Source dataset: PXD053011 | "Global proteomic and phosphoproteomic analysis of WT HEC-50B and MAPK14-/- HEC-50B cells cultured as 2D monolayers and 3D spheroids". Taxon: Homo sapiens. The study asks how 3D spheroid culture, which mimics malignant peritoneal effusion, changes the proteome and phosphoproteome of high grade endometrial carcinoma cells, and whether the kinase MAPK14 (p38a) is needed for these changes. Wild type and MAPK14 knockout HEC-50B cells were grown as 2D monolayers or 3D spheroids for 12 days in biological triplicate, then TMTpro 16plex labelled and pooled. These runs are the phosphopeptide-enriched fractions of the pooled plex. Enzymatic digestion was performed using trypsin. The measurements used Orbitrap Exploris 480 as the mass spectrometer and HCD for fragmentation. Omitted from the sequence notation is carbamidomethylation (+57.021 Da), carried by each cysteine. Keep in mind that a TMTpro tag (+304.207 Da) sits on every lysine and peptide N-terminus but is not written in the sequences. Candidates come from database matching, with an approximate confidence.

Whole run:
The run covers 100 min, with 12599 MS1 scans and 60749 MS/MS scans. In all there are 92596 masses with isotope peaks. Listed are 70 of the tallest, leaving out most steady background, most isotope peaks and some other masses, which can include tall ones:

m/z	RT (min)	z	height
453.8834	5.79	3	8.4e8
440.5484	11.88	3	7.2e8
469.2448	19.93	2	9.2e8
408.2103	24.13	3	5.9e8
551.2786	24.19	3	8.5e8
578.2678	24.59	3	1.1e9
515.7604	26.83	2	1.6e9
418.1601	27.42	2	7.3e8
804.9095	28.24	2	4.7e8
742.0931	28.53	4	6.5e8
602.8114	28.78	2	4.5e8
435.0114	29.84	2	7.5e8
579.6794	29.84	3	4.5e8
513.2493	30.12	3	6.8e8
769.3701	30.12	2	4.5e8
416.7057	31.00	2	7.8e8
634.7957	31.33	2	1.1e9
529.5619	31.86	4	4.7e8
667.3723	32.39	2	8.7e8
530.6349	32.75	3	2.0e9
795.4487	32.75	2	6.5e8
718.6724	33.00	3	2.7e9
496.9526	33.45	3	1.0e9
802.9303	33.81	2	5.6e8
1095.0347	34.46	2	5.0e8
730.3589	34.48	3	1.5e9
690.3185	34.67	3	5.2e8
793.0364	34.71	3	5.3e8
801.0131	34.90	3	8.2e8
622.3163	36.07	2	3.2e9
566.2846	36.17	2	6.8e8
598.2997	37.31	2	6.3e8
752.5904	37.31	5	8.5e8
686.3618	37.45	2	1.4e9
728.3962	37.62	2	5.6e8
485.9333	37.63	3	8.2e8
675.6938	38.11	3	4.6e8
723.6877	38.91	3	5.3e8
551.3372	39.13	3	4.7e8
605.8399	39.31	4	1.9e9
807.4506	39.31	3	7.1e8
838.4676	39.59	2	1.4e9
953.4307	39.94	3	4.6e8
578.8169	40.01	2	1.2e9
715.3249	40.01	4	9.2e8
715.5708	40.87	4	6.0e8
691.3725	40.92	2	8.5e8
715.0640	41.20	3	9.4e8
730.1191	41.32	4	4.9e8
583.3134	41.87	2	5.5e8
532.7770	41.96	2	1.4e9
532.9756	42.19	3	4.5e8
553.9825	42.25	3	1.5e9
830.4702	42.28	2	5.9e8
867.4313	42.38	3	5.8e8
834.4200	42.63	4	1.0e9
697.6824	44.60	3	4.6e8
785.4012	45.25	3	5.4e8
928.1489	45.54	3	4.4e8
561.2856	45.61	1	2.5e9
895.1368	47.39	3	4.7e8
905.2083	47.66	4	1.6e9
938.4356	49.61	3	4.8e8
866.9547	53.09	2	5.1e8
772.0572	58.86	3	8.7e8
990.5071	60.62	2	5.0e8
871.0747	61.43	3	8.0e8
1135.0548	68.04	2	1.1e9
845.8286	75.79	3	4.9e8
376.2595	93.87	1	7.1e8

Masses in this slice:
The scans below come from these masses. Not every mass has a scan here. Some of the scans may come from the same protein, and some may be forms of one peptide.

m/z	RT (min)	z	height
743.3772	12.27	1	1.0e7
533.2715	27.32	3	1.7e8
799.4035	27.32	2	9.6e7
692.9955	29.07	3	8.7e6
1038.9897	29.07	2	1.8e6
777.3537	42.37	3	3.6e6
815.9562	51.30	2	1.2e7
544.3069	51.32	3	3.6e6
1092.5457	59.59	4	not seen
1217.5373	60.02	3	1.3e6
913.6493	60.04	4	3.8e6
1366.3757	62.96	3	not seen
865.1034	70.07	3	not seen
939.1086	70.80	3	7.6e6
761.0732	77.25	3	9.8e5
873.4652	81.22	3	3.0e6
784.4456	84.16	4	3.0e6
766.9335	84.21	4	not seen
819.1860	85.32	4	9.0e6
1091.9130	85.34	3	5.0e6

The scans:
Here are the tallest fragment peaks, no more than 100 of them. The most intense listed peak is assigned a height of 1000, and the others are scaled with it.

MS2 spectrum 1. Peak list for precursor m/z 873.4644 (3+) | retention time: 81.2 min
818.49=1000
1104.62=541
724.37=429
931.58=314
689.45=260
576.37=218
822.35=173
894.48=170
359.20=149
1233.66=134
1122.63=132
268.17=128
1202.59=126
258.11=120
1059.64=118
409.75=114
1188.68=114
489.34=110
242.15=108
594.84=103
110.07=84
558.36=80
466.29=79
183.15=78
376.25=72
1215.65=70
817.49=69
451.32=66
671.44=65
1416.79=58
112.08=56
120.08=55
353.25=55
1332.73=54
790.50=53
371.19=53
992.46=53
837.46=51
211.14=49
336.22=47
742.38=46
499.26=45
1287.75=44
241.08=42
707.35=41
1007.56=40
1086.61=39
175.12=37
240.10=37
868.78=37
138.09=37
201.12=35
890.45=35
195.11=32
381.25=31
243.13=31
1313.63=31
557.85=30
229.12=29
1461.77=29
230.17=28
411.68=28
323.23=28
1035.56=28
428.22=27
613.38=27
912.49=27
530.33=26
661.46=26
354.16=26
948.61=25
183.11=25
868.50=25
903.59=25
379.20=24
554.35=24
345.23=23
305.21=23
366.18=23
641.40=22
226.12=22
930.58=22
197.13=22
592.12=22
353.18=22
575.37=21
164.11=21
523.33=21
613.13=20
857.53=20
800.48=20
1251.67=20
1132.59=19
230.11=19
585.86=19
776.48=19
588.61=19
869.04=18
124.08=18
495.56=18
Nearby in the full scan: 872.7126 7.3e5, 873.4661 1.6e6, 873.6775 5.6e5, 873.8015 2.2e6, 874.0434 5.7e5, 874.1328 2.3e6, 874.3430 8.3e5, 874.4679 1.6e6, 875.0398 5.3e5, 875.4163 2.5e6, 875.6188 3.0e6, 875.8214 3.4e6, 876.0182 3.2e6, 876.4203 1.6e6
Matches:
1) ALSLELQEVEPLGLPQAS[Phospho]PSR, 0.99
Peak identities: {"175.12": "y(1)", "359.20": "y(3)", "822.35": "y(7)", "411.68": "y(7)^2+", "992.46": "y(9)", "1202.59": "y(11)", "376.25": "b(1)", "489.34": "b(2)", "576.37": "b(3)", "689.45": "b(4)", "818.49": "b(5)", "931.58": "b(6)", "1059.64": "b(7)", "1188.68": "b(8)", "1287.75": "b(9)", "1416.79": "b(10)", "428.22": "y(4)-H3PO4", "499.26": "y(5)-H3PO4", "724.37": "y(7)-H3PO4", "837.46": "y(8)-H3PO4", "894.48": "y(9)-H3PO4", "1007.56": "y(10)-H3PO4", "1104.62": "y(11)-H3PO4", "1233.66": "y(12)-H3PO4", "1313.63": "y(12)-H2O", "1332.73": "y(13)-H3PO4", "707.35": "y(13)-NH3^2+", "1461.77": "y(14)-H3PO4", "558.36": "b(3)-H2O", "671.44": "b(4)-H2O", "800.48": "b(5)-H2O", "790.50": "a(5)", "903.59": "a(6)", "183.11": "internal LS-H2O", "183.15": "internal PL-CO", "201.12": "internal LS", "211.14": "internal PL", "226.12": "internal PQ", "229.12": "internal EV", "230.11": "internal QE-CO", "240.10": "internal QE-H2O", "242.15": "internal LQ", "243.13": "internal LE", "258.11": "internal QE", "268.17": "internal PLG", "353.18": "internal ELQ-H2O", "371.19": "internal ELQ", "381.25": "internal PLGL", "305.21": "whole tag"}

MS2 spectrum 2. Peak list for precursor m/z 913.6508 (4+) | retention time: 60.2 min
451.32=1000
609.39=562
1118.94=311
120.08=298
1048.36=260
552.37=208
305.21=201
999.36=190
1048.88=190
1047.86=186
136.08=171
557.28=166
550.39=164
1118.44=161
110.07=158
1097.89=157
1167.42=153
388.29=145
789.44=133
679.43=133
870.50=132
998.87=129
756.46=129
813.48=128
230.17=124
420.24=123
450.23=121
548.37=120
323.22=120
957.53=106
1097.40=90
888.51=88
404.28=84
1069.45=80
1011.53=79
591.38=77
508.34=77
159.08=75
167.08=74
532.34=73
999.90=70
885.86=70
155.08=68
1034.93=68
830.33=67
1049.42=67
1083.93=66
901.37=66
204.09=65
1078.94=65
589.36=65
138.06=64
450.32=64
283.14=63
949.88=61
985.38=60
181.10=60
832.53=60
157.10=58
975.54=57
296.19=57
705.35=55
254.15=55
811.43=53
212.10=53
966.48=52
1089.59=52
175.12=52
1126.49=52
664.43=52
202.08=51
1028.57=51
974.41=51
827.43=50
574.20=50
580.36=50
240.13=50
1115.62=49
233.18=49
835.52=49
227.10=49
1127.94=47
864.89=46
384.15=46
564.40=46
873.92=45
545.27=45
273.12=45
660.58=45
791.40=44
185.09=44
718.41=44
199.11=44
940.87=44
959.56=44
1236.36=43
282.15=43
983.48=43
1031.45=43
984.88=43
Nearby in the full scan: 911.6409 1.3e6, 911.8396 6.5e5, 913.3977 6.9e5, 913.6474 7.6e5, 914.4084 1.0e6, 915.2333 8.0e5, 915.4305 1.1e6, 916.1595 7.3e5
Matches:
1) DS[Phospho]QDAS[Phospho]AEQSDHDDEVASLASASGGFGTK at M+1, 0.70
2) DS[Phospho]QDASAEQS[Phospho]DHDDEVASLASASGGFGTK at M+1, 0.25
These differ only in where the modification sits.
Peak identities (first sequence): {"451.32": "y(1)", "552.37": "y(2)", "609.39": "y(3)", "756.46": "y(4)", "813.48": "y(5)", "870.50": "y(6)", "957.53": "y(7)", "1028.57": "y(8)", "420.24": "b(1)", "830.33": "b(4)", "901.37": "b(5)", "1047.86": "b(15)^2+", "1097.40": "b(16)^2+", "591.38": "y(3)-H2O", "296.19": "y(3)-H2O^2+", "998.87": "b(15)-H3PO4^2+", "1083.93": "b(17)-H3PO4^2+", "1167.42": "b(18)-H2O^2+", "202.08": "internal SGG", "273.12": "internal ASGG", "110.07": "imm(H)", "120.08": "imm(F)", "305.21": "whole tag", "999.36": "b(15)-H3PO4^2+ M+1", "1048.36": "b(15)^2+ M+1", "1097.89": "b(16)^2+ M+1"}

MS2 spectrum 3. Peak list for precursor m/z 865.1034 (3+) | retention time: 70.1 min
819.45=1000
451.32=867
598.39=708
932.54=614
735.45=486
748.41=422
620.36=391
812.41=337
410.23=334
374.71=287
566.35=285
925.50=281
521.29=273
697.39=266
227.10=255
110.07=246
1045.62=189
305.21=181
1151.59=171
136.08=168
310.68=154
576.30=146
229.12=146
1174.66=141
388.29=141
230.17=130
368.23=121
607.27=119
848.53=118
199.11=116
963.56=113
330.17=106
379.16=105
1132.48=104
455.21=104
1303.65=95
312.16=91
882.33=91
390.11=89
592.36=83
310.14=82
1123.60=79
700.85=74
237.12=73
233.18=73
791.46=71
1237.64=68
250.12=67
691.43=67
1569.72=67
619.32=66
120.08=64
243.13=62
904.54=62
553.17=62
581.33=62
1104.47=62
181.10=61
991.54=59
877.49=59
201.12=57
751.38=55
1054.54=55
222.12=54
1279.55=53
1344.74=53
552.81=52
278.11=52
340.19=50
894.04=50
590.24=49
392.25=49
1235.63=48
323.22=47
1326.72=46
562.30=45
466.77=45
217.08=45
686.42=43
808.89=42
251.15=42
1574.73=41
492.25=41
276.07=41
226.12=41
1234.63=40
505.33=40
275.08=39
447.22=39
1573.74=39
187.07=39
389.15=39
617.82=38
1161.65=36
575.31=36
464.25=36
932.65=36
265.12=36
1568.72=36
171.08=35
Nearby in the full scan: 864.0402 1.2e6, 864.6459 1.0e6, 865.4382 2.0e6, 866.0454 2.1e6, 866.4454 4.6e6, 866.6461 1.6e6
Matches:
1) SEVQAIIEST[Phospho]PELDMDK, 0.90
2) SEVQAIIES[Phospho]TPELDMDK, 0.05
These differ only in where the modification sits.
Peak identities (first sequence): {"451.32": "y(1)", "566.35": "y(2)", "697.39": "y(3)", "812.41": "y(4)", "925.50": "y(5)", "1054.54": "y(6)", "1151.59": "y(7)", "576.30": "y(7)^2+", "392.25": "b(1)", "521.29": "b(2)", "620.36": "b(3)", "748.41": "b(4)", "819.45": "b(5)", "932.54": "b(6)", "1045.62": "b(7)", "1174.66": "b(8)", "1234.63": "y(8)-H3PO4", "617.82": "y(8)-H3PO4^2+", "1344.74": "b(10)-H3PO4", "592.36": "a(3)", "791.46": "a(5)", "904.54": "a(6)", "199.11": "internal PE-CO", "201.12": "internal EV-CO", "217.08": "internal ES", "227.10": "internal PE", "229.12": "internal EV", "243.13": "internal IE", "312.16": "internal IES-H2O", "330.17": "internal IES", "340.19": "internal PEL", "455.21": "internal PELD", "305.21": "whole tag", "1235.63": "y(8)-H3PO4 M+1"}

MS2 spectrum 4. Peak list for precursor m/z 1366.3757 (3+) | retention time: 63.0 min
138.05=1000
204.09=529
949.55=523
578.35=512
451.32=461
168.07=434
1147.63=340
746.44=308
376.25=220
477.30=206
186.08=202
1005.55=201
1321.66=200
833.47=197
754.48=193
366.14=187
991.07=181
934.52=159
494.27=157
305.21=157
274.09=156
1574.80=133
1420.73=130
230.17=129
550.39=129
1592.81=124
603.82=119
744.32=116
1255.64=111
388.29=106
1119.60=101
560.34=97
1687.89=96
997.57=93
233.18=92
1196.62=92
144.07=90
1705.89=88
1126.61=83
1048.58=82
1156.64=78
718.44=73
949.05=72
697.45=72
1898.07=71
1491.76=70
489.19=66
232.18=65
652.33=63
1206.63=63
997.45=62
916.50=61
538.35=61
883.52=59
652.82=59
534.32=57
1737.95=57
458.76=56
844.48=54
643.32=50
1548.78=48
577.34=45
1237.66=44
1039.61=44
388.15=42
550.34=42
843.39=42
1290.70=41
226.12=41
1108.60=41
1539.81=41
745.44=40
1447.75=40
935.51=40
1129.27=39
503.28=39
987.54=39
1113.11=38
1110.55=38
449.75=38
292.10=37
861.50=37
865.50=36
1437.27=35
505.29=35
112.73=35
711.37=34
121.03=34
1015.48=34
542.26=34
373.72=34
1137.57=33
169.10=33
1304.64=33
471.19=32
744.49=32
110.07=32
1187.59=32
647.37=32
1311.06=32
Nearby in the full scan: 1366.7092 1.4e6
Matches:
1) ATTPASTANSDVATIPTDT[Phospho]PLKEENEGFVK, 0.99
Peak identities: {"451.32": "y(1)", "550.39": "y(2)", "697.45": "y(3)", "754.48": "y(4)", "883.52": "y(5)", "997.57": "y(6)", "1126.61": "y(7)", "1255.64": "y(8)", "844.48": "y(9)^2+", "1898.07": "y(11)", "949.55": "y(11)^2+", "1196.62": "y(15)^2+", "376.25": "b(1)", "477.30": "b(2)", "578.35": "b(3)", "746.44": "b(5)", "833.47": "b(6)", "934.52": "b(7)", "1005.55": "b(8)", "1119.60": "b(9)", "1206.63": "b(10)", "1321.66": "b(11)", "1420.73": "b(12)", "1491.76": "b(13)", "1592.81": "b(14)", "1705.89": "b(15)", "865.50": "y(5)-H2O", "1108.60": "y(7)-H2O", "991.07": "y(12)-H3PO4^2+", "1048.58": "y(13)-H3PO4^2+", "1147.63": "y(15)-H3PO4^2+", "560.34": "b(3)-H2O", "916.50": "b(7)-H2O", "987.54": "b(8)-H2O", "1304.64": "b(11)-NH3", "1574.80": "b(14)-H2O", "1687.89": "b(15)-H2O", "1437.27": "b(23)-H3PO4^2+", "718.44": "a(5)", "169.10": "internal PA", "388.15": "internal ANSD", "542.26": "internal PASTAN", "305.21": "whole tag"}

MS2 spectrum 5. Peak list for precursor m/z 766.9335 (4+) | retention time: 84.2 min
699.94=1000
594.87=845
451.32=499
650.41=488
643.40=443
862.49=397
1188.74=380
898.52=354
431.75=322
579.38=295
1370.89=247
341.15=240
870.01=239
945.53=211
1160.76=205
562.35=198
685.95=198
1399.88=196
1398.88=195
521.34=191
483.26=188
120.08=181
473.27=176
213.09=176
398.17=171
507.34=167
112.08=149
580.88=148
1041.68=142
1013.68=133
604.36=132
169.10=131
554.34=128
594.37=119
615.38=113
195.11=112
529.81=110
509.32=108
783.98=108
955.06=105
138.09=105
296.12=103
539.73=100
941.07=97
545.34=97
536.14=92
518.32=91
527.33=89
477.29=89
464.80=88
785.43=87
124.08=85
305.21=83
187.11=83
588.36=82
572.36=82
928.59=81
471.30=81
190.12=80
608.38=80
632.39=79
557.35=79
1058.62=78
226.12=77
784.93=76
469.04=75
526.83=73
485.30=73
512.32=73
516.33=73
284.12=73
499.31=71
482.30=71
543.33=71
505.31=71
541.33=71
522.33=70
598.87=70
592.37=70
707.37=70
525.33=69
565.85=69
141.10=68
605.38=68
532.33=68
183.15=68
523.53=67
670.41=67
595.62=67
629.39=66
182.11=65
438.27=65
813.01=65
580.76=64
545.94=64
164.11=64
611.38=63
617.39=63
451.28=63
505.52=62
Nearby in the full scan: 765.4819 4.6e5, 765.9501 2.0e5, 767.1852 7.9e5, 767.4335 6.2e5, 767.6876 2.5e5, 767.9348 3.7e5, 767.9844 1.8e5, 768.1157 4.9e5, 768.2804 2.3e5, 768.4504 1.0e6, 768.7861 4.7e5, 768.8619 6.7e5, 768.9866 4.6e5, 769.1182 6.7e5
Matches:
1) RPISLGIFPLPAGDGLLT[Phospho]PDAQK, 0.99
Peak identities: {"451.32": "y(1)", "579.38": "y(2)", "650.41": "y(3)", "862.49": "y(5)", "431.75": "y(5)^2+", "928.59": "b(6)", "464.80": "b(6)^2+", "1041.68": "b(7)", "521.34": "b(7)^2+", "1188.74": "b(8)", "594.87": "b(8)^2+", "643.40": "b(9)^2+", "1398.88": "b(10)", "699.94": "b(10)^2+", "783.98": "b(12)^2+", "870.01": "b(14)^2+", "898.52": "b(15)^2+", "955.06": "b(16)^2+", "562.35": "y(2)-NH3", "945.53": "y(6)-H3PO4", "473.27": "y(6)-H3PO4^2+", "1058.62": "y(7)-H3PO4", "529.81": "y(7)-H3PO4^2+", "784.93": "y(13)-H3PO4^2+", "1013.68": "a(7)", "1370.89": "a(10)", "141.10": "internal PA-CO", "169.10": "internal PA", "213.09": "internal PD", "226.12": "internal PAG", "284.12": "internal PDA", "341.15": "internal PAGD", "398.17": "internal PAGDG", "471.30": "internal IFPL", "120.08": "imm(F)", "305.21": "whole tag", "785.43": "y(13)-H3PO4^2+ M+1", "1399.88": "b(10) M+1"}

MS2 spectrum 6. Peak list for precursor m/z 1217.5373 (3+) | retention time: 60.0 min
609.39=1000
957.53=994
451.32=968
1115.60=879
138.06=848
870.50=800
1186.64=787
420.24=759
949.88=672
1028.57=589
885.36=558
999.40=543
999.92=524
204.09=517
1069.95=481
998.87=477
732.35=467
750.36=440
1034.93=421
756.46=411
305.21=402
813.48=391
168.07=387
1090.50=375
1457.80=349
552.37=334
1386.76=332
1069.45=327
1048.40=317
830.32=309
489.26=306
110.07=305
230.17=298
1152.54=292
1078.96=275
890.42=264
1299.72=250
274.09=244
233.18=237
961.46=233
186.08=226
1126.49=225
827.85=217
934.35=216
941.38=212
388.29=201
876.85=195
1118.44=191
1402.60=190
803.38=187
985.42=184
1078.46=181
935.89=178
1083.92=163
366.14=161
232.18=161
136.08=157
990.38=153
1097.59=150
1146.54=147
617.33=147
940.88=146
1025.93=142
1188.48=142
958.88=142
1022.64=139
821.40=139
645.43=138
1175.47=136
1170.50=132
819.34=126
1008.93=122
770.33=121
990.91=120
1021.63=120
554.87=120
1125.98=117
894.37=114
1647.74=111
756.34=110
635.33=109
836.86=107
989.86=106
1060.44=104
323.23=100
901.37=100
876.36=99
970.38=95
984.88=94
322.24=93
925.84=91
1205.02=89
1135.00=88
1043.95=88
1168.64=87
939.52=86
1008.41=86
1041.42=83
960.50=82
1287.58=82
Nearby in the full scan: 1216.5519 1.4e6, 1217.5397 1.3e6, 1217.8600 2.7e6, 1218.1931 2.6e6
Matches:
1) DS[Phospho]QDASAEQS[Phospho]DHDDEVASLASASGGFGTK, 0.85
Peak identities: {"451.32": "y(1)", "552.37": "y(2)", "609.39": "y(3)", "756.46": "y(4)", "813.48": "y(5)", "870.50": "y(6)", "957.53": "y(7)", "1028.57": "y(8)", "1115.60": "y(9)", "1186.64": "y(10)", "1299.72": "y(11)", "1386.76": "y(12)", "1457.80": "y(13)", "420.24": "b(1)", "830.32": "b(4)", "901.37": "b(5)", "1188.48": "b(8)", "939.52": "y(7)-H2O", "1097.59": "y(9)-H2O", "1168.64": "y(10)-H2O", "489.26": "b(2)-H3PO4", "617.33": "b(3)-H3PO4", "732.35": "b(4)-H3PO4", "803.38": "b(5)-H3PO4", "890.42": "b(6)-H3PO4", "970.38": "b(6)-H2O", "961.46": "b(7)-H3PO4", "1041.42": "b(7)-H2O", "1090.50": "b(8)-H3PO4", "876.85": "b(13)-H3PO4^2+", "934.35": "b(14)-H3PO4^2+", "998.87": "b(15)-H3PO4^2+", "1048.40": "b(16)-H3PO4^2+", "1083.92": "b(17)-H3PO4^2+", "110.07": "imm(H)", "305.21": "whole tag"}

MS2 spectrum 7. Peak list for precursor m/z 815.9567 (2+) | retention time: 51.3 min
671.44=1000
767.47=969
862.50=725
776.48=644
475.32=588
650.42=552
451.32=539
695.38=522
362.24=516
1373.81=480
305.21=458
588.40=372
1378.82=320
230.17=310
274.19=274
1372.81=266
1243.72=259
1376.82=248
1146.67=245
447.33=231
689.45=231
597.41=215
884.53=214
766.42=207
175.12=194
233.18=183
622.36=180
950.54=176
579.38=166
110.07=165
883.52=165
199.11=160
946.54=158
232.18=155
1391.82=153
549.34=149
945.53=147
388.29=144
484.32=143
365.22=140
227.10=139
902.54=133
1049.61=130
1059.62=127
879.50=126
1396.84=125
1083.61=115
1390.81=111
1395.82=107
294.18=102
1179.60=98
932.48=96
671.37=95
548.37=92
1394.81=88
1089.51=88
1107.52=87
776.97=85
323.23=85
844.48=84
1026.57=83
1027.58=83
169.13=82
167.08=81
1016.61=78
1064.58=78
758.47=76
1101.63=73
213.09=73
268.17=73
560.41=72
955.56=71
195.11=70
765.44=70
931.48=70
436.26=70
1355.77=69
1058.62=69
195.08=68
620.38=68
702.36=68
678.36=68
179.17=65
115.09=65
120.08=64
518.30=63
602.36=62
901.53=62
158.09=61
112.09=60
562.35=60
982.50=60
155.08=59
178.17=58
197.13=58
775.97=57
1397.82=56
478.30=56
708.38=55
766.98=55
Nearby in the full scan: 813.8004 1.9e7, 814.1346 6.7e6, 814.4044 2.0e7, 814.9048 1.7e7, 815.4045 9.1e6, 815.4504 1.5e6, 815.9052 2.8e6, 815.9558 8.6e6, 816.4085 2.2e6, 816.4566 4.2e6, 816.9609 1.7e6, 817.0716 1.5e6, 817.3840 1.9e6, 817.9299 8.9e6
Against scan 5, the neutral mass is about 1433.81 Da lighter. Shared peaks include scan 5's y(1), y(2), y(3) and y(5).
Matches:
1) GLLT[Phospho]PDAQK, 0.99
Peak identities: {"451.32": "y(1)", "579.38": "y(2)", "650.42": "y(3)", "765.44": "y(4)", "862.50": "y(5)", "362.24": "b(1)", "475.32": "b(2)", "588.40": "b(3)", "562.35": "y(2)-NH3", "844.48": "y(5)-H2O", "945.53": "y(6)-H3PO4", "1058.62": "y(7)-H3PO4", "671.44": "b(4)-H3PO4", "883.52": "b(6)-H3PO4", "447.33": "a(2)", "560.41": "a(3)", "766.98": "p-H3PO4^2+", "305.21": "whole tag", "946.54": "y(6)-H3PO4 M+1"}

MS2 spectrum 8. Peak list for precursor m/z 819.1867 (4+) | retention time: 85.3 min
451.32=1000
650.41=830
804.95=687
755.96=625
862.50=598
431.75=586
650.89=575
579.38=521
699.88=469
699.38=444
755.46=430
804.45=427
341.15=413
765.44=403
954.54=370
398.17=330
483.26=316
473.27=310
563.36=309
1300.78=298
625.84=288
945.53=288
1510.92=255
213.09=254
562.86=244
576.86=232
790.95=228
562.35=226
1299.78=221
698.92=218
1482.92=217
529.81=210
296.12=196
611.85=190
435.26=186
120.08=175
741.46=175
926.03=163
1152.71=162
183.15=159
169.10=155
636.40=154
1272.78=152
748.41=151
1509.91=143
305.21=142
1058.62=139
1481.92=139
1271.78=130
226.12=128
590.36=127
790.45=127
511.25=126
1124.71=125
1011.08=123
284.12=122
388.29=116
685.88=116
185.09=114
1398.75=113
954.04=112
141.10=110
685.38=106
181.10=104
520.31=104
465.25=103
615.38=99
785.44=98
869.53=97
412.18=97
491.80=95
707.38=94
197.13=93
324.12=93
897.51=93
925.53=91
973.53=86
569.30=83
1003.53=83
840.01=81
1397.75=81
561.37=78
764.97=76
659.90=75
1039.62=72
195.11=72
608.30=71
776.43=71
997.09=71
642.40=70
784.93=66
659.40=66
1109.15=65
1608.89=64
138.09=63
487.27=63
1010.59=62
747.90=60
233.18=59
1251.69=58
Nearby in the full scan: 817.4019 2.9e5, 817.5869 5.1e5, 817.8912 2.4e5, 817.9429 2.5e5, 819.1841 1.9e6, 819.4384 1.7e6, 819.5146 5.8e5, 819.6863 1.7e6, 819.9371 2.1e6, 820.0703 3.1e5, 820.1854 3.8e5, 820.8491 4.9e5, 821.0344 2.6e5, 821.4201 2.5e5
Relative to scan 5, the neutral mass is about 209.01 Da heavier. The peaks in common include that scan's y(1), y(2), y(3), y(5) and y(5)^2+. Shifted by that mass, divided by the ion's charge: that scan's b(6)^2+ to 569.30 (b(7)^2+ here), b(7)^2+ to 625.84 (b(8)^2+ here), b(8) to 1397.75 (b(9) here), b(8)^2+ to 699.38 (b(9)^2+ here), b(9)^2+ to 747.90 (b(10)^2+ here).
Matches:
1) ERPIS[Phospho]LGIFPLPAGDGLLT[Phospho]PDAQK, 0.99
Peak identities: {"451.32": "y(1)", "579.38": "y(2)", "650.41": "y(3)", "765.44": "y(4)", "862.50": "y(5)", "431.75": "y(5)^2+", "590.36": "b(2)", "569.30": "b(7)^2+", "625.84": "b(8)^2+", "1397.75": "b(9)", "699.38": "b(9)^2+", "747.90": "b(10)^2+", "804.45": "b(11)^2+", "561.37": "y(2)-H2O", "748.41": "y(4)-NH3", "945.53": "y(6)-H3PO4", "473.27": "y(6)-H3PO4^2+", "1058.62": "y(7)-H3PO4", "529.81": "y(7)-H3PO4^2+", "784.93": "y(13)-H3PO4^2+", "1003.53": "y(16)-H2O^2+", "435.26": "b(5)-H3PO4^2+", "491.80": "b(6)-H3PO4^2+", "1039.62": "b(7)-H3PO4", "520.31": "b(7)-H3PO4^2+", "1152.71": "b(8)-H3PO4", "576.86": "b(8)-H3PO4^2+", "1299.78": "b(9)-H3PO4", "698.92": "b(10)-H3PO4^2+", "1509.91": "b(11)-H3PO4", "755.46": "b(11)-H3PO4^2+", "925.53": "b(15)-H3PO4^2+", "954.04": "b(16)-H3PO4^2+", "1010.59": "b(17)-H3PO4^2+", "141.10": "internal PA-CO", "169.10": "internal PA", "185.09": "internal PD-CO", "213.09": "internal PD", "226.12": "internal PAG", "284.12": "internal PDA", "341.15": "internal PAGD", "398.17": "internal PAGDG", "412.18": "internal PDAQ", "511.25": "internal PAGDGL", "120.08": "imm(F)", "305.21": "whole tag", "755.96": "b(11)-H3PO4^2+ M+1", "785.44": "y(13)-H3PO4^2+ M+1", "804.95": "b(11)^2+ M+1", "926.03": "b(15)-H3PO4^2+ M+1", "1011.08": "b(17)-H3PO4^2+ M+1", "1300.78": "b(9)-H3PO4 M+1", "1398.75": "b(9) M+1", "1510.92": "b(11)-H3PO4 M+1"}

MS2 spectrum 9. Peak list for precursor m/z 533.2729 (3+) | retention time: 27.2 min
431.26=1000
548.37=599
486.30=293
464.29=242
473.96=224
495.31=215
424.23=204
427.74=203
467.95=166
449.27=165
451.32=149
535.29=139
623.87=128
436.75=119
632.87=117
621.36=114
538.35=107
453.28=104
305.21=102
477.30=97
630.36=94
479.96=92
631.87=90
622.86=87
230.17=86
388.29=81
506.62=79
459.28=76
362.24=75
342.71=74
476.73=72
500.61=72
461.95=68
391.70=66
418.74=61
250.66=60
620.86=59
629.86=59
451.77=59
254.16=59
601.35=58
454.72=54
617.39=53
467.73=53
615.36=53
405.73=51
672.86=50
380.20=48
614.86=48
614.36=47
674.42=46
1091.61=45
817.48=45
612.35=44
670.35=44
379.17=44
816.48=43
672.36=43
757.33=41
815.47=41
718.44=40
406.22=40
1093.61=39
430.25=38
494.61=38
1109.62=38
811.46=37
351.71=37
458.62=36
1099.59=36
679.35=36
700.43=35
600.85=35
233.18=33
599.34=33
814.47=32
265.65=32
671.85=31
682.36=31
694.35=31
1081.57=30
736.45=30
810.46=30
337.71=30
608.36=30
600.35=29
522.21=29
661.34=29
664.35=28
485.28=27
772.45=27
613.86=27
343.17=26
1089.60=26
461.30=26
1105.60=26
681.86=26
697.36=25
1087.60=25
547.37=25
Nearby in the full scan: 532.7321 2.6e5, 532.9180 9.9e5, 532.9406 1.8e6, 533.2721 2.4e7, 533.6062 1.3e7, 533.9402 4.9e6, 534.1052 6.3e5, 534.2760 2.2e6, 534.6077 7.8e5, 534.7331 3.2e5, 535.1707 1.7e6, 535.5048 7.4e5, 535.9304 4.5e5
Matches:
1) GS[Phospho]PRTS[Phospho]PK, 0.95
Peak identities: {"451.32": "y(1)", "548.37": "y(2)", "535.29": "y(6)^2+", "362.24": "b(1)", "391.70": "b(4)^2+", "617.39": "y(3)-H3PO4", "697.36": "y(3)-H2O", "718.44": "y(4)-H3PO4", "486.30": "y(6)-H3PO4^2+", "431.26": "b(2)-H3PO4", "342.71": "b(4)-H3PO4^2+", "476.73": "b(6)-H3PO4^2+", "500.61": "p-H3PO4^3+", "522.21": "internal S[Phospho]PRT", "305.21": "whole tag"}

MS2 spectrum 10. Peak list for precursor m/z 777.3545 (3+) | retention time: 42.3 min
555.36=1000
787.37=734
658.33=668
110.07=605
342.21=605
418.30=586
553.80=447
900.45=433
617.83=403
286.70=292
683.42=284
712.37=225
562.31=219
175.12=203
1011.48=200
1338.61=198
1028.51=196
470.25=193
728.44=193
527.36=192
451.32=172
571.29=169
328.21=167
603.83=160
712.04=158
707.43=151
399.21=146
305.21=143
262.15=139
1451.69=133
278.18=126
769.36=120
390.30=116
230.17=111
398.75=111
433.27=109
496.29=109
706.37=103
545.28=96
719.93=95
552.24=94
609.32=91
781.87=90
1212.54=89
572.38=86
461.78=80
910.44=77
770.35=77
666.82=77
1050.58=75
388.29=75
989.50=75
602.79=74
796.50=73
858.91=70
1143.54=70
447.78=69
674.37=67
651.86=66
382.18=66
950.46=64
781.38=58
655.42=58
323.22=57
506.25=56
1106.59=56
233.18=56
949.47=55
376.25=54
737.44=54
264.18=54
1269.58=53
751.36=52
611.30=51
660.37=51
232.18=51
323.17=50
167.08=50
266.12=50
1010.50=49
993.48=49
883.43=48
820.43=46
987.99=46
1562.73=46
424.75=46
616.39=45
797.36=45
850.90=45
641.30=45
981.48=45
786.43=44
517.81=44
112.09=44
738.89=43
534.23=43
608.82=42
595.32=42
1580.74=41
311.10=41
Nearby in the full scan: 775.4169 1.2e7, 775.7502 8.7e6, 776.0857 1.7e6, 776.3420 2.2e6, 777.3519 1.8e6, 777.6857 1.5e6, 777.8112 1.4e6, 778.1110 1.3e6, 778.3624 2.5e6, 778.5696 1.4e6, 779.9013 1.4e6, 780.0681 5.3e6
Matches:
1) LHQLS[Phospho]GS[Phospho]DQLESTAHSR, 0.99
Peak identities: {"175.12": "y(1)", "262.15": "y(2)", "399.21": "y(3)", "470.25": "y(4)", "571.29": "y(5)", "658.33": "y(6)", "787.37": "y(7)", "900.45": "y(8)", "1028.51": "y(9)", "1143.54": "y(10)", "418.30": "b(1)", "555.36": "b(2)", "278.18": "b(2)^2+", "683.42": "b(3)", "342.21": "b(3)^2+", "796.50": "b(4)", "398.75": "b(4)^2+", "382.18": "y(3)-NH3", "641.30": "y(6)-NH3", "769.36": "y(7)-H2O", "883.43": "y(8)-NH3", "1010.50": "y(9)-H2O", "1011.48": "y(9)-NH3", "506.25": "y(9)-NH3^2+", "1269.58": "y(12)-H3PO4", "433.27": "b(5)-H3PO4^2+", "461.78": "b(6)-H3PO4^2+", "602.79": "b(8)-H3PO4^2+", "666.82": "b(9)-H3PO4^2+", "390.30": "a(1)", "527.36": "a(2)", "655.42": "a(3)", "266.12": "internal HQ", "110.07": "imm(H)", "112.09": "imm(R-NH3)", "305.21": "whole tag"}

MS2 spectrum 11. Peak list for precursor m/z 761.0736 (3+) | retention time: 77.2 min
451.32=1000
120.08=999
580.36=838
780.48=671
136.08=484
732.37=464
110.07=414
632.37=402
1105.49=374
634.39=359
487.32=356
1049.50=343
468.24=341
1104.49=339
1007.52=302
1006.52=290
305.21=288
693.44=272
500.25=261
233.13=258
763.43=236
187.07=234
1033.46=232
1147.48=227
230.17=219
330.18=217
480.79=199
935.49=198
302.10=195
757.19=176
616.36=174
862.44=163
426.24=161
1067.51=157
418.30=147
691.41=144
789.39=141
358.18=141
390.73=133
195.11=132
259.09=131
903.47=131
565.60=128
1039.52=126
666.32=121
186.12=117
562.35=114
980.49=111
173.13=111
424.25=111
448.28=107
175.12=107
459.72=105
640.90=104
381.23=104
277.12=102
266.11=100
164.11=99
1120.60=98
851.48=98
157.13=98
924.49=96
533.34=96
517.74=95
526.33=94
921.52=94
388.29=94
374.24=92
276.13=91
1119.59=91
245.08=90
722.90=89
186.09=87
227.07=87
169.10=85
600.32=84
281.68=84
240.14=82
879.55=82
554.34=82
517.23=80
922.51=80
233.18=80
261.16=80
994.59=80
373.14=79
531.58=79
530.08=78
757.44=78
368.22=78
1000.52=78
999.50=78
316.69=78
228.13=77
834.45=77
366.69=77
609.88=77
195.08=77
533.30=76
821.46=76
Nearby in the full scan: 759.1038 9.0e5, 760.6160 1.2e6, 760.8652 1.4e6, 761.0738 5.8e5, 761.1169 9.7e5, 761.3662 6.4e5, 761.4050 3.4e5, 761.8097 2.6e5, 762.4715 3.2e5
Matches:
1) S[Phospho]IFGEDALANVSIEK, 0.99
Peak identities: {"451.32": "y(1)", "580.36": "y(2)", "693.44": "y(3)", "780.48": "y(4)", "879.55": "y(5)", "732.37": "b(3)", "789.39": "b(4)", "1033.46": "b(6)", "1104.49": "b(7)", "562.35": "y(2)-H2O", "281.68": "y(2)-H2O^2+", "616.36": "y(9)-NH3^2+", "487.32": "b(2)-H3PO4", "634.39": "b(3)-H3PO4", "691.41": "b(4)-H3PO4", "935.49": "b(6)-H3PO4", "1006.52": "b(7)-H3PO4", "1119.59": "b(8)-H3PO4", "302.10": "internal GED", "373.14": "internal GEDA", "120.08": "imm(F)", "305.21": "whole tag", "1007.52": "b(7)-H3PO4 M+1", "1105.49": "b(7) M+1", "1120.60": "b(8)-H3PO4 M+1"}

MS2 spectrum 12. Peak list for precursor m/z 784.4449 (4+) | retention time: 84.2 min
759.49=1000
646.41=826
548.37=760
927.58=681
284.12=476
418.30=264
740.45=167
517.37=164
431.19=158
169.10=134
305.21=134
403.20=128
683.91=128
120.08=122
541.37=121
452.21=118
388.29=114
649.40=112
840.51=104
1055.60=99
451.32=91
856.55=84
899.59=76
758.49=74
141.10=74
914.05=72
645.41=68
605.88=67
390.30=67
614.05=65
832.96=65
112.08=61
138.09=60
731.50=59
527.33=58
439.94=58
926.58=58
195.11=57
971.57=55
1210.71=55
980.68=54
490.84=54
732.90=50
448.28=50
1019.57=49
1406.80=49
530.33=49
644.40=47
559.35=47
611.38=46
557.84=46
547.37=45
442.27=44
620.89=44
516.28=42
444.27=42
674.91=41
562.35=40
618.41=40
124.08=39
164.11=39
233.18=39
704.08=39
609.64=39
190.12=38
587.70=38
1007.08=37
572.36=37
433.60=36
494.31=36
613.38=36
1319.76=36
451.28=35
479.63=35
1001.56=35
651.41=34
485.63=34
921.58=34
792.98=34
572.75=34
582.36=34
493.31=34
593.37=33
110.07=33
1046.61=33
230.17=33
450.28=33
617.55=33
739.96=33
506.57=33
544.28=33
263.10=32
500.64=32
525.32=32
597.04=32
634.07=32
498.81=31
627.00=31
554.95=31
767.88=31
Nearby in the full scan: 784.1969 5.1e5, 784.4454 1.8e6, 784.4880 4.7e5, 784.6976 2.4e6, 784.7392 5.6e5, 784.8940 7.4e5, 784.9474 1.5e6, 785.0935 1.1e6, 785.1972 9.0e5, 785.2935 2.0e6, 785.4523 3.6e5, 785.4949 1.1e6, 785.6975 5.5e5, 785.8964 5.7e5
Matches:
1) IVELPAPADFLSLS[Phospho]SETKPK, 0.90
2) IVELPAPADFLSLSS[Phospho]ETKPK, 0.10
These differ only in where the modification sits.
Peak identities (first sequence): {"451.32": "y(1)", "548.37": "y(2)", "980.68": "y(3)", "490.84": "y(3)^2+", "541.37": "y(4)^2+", "605.88": "y(5)^2+", "649.40": "y(6)^2+", "732.90": "y(7)^2+", "832.96": "y(9)^2+", "418.30": "b(1)", "517.37": "b(2)", "646.41": "b(3)", "759.49": "b(4)", "856.55": "b(5)", "927.58": "b(6)", "1210.71": "b(9)", "683.91": "y(7)-H3PO4^2+", "740.45": "y(8)-H3PO4^2+", "840.51": "y(10)-H3PO4^2+", "914.05": "y(11)-H3PO4^2+", "971.57": "y(12)-H3PO4^2+", "1007.08": "y(13)-H3PO4^2+", "1055.60": "y(14)-H3PO4^2+", "390.30": "a(1)", "618.41": "a(3)", "731.50": "a(4)", "899.59": "a(6)", "141.10": "internal PA-CO", "169.10": "internal PA", "263.10": "internal DF", "284.12": "internal PAD", "431.19": "internal PADF", "452.21": "internal PAPAD", "544.28": "internal PADFL", "120.08": "imm(F)", "305.21": "whole tag"}

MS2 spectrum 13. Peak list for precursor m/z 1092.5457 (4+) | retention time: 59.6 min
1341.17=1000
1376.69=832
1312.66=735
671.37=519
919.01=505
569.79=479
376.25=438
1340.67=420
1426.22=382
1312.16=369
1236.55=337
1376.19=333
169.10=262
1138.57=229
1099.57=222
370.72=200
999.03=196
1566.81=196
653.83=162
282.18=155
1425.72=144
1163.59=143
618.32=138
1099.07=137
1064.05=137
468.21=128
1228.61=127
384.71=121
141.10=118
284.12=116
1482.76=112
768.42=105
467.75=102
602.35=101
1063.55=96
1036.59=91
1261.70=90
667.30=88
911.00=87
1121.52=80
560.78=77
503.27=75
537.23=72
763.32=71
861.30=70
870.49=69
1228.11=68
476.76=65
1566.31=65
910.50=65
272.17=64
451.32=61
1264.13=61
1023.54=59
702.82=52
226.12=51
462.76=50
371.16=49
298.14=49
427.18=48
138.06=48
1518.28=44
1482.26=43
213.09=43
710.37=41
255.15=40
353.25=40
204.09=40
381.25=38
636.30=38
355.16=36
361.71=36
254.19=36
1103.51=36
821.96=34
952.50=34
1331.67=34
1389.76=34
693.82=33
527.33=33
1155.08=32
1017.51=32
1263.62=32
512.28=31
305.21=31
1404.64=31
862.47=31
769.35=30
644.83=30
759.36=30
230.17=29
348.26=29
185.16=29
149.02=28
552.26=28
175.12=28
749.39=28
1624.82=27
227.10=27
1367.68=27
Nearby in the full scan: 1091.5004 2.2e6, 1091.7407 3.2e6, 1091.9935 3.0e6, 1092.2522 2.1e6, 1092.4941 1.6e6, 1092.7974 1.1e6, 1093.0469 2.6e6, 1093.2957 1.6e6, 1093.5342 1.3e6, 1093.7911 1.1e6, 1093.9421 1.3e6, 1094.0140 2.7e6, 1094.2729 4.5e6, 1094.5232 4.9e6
Matches:
1) APES[Phospho]PPSADPALVAGPAEEAECPPPRQPQPAQNVLAAPR, 0.99
Peak identities: {"175.12": "y(1)", "272.17": "y(2)", "527.33": "y(5)", "1036.59": "y(10)", "1261.70": "y(12)", "1389.76": "y(13)", "821.96": "y(15)^2+", "870.49": "y(16)^2+", "919.01": "y(17)^2+", "999.03": "y(18)^2+", "1063.55": "y(19)^2+", "1099.07": "y(20)^2+", "1163.59": "y(21)^2+", "1228.11": "y(22)^2+", "1312.16": "y(24)^2+", "1340.67": "y(25)^2+", "1376.19": "y(26)^2+", "1425.72": "y(27)^2+", "1482.26": "y(28)^2+", "1566.31": "y(30)^2+", "376.25": "b(1)", "602.35": "b(3)", "769.35": "b(4)", "1121.52": "b(8)", "1236.55": "b(9)", "1404.64": "b(11)", "255.15": "y(2)-NH3", "910.50": "y(17)-NH3^2+", "1155.08": "y(21)-NH3^2+", "1331.67": "y(25)-H2O^2+", "1367.68": "y(26)-NH3^2+", "671.37": "b(4)-H3PO4", "768.42": "b(5)-H3PO4", "952.50": "b(7)-H3PO4", "1023.54": "b(8)-H3PO4", "1103.51": "b(8)-H2O", "1138.57": "b(9)-H3PO4", "348.26": "a(1)", "141.10": "internal PA-CO", "169.10": "internal PA", "213.09": "internal DP", "226.12": "internal QP", "227.10": "internal PE", "282.18": "internal PAL", "284.12": "internal ADP", "298.14": "internal PAE", "355.16": "internal ADPA", "371.16": "internal PSAD", "381.25": "internal PALV", "427.18": "internal PAEE", "468.21": "internal PPSAD", "305.21": "whole tag", "911.00": "y(17)-NH3^2+ M+1", "1064.05": "y(19)^2+ M+1", "1099.57": "y(20)^2+ M+1", "1228.61": "y(22)^2+ M+1", "1312.66": "y(24)^2+ M+1", "1341.17": "y(25)^2+ M+1", "1376.69": "y(26)^2+ M+1", "1426.22": "y(27)^2+ M+1", "1482.76": "y(28)^2+ M+1", "1566.81": "y(30)^2+ M+1"}

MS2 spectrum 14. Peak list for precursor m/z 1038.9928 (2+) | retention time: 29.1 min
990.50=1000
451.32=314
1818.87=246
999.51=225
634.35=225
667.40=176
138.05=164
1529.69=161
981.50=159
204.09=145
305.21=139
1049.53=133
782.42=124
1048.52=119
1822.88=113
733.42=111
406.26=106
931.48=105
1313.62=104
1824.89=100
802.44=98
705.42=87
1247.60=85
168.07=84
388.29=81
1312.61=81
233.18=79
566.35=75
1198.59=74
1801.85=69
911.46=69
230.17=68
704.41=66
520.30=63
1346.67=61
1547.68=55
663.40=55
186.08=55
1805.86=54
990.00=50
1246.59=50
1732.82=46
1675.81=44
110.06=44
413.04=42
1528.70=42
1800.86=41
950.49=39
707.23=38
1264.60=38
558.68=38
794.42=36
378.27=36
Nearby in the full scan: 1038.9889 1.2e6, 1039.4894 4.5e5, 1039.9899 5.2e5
Matches:
1) TNNVS[Phospho]EHEDTDK, 0.99
Peak identities: {"451.32": "y(1)", "566.35": "y(2)", "667.40": "y(3)", "782.42": "y(4)", "911.46": "y(5)", "1048.52": "y(6)", "406.26": "b(1)", "520.30": "b(2)", "634.35": "b(3)", "733.42": "b(4)", "1246.59": "y(8)-H3PO4", "802.44": "b(5)-H3PO4", "931.48": "b(6)-H3PO4", "1312.61": "b(9)-H3PO4", "1528.70": "b(11)-H3PO4", "378.27": "a(1)", "705.42": "a(4)", "990.00": "p-H3PO4^2+", "305.21": "whole tag", "1049.53": "y(6) M+1", "1313.62": "b(9)-H3PO4 M+1"}

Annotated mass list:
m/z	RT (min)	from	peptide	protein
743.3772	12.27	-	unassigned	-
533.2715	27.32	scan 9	GS[Phospho]PRTS[Phospho]PK	EDC4
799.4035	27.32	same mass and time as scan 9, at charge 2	GS[Phospho]PRTS[Phospho]PK	EDC4
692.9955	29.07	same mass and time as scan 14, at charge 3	TNNVS[Phospho]EHEDTDK	COPB1
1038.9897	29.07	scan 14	TNNVS[Phospho]EHEDTDK	COPB1
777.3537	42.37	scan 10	LHQLS[Phospho]GS[Phospho]DQLESTAHSR	SPAG9
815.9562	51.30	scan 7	GLLT[Phospho]PDAQK	SPAG9
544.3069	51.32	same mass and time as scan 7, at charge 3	GLLT[Phospho]PDAQK	SPAG9
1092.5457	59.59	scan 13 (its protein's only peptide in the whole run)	APES[Phospho]PPSADPALVAGPAEEAECPPPRQPQPAQNVLAAPR	POLR2M (rests on one peptide)
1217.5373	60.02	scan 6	DS[Phospho]QDASAEQS[Phospho]DHDDEVASLASASGGFGTK	EDC4
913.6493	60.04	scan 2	DS[Phospho]QDAS[Phospho]AEQSDHDDEVASLASASGGFGTK at M+1 (site uncertain)	EDC4
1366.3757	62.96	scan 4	ATTPASTANSDVATIPTDT[Phospho]PLKEENEGFVK	SPAG9
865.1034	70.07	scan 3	SEVQAIIEST[Phospho]PELDMDK (site uncertain)	SPAG9
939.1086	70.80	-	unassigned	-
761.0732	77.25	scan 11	S[Phospho]IFGEDALANVSIEK	COPB1
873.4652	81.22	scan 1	ALSLELQEVEPLGLPQAS[Phospho]PSR	EDC4
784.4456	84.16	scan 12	IVELPAPADFLSLS[Phospho]SETKPK (site uncertain)	EDC4
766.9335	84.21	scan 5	RPISLGIFPLPAGDGLLT[Phospho]PDAQK	SPAG9
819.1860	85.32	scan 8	ERPIS[Phospho]LGIFPLPAGDGLLT[Phospho]PDAQK	SPAG9
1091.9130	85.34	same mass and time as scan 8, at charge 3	ERPIS[Phospho]LGIFPLPAGDGLLT[Phospho]PDAQK	SPAG9

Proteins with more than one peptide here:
- Scans 1, 2, 6, 9 and 12: 4 peptides of Enhancer of mRNA-decapping protein 4 (EDC4, Q6P2E9). These scans cover residues 572-591, 706-726, 870-898 and 913-920 of its 1401 residues.
- Scans 3, 4, 5, 7, 8 and 10: 6 peptides of C-Jun-amino-terminal kinase-interacting protein 4 (SPAG9, O60271). These scans cover residues 179-195, 199-222, 274-303 and 339-355 of its 1321 residues.
- Scans 11 and 14: 2 peptides of Coatomer subunit beta (COPB1, P53618). These scans cover residues 367-378 and 899-913 of its 953 residues.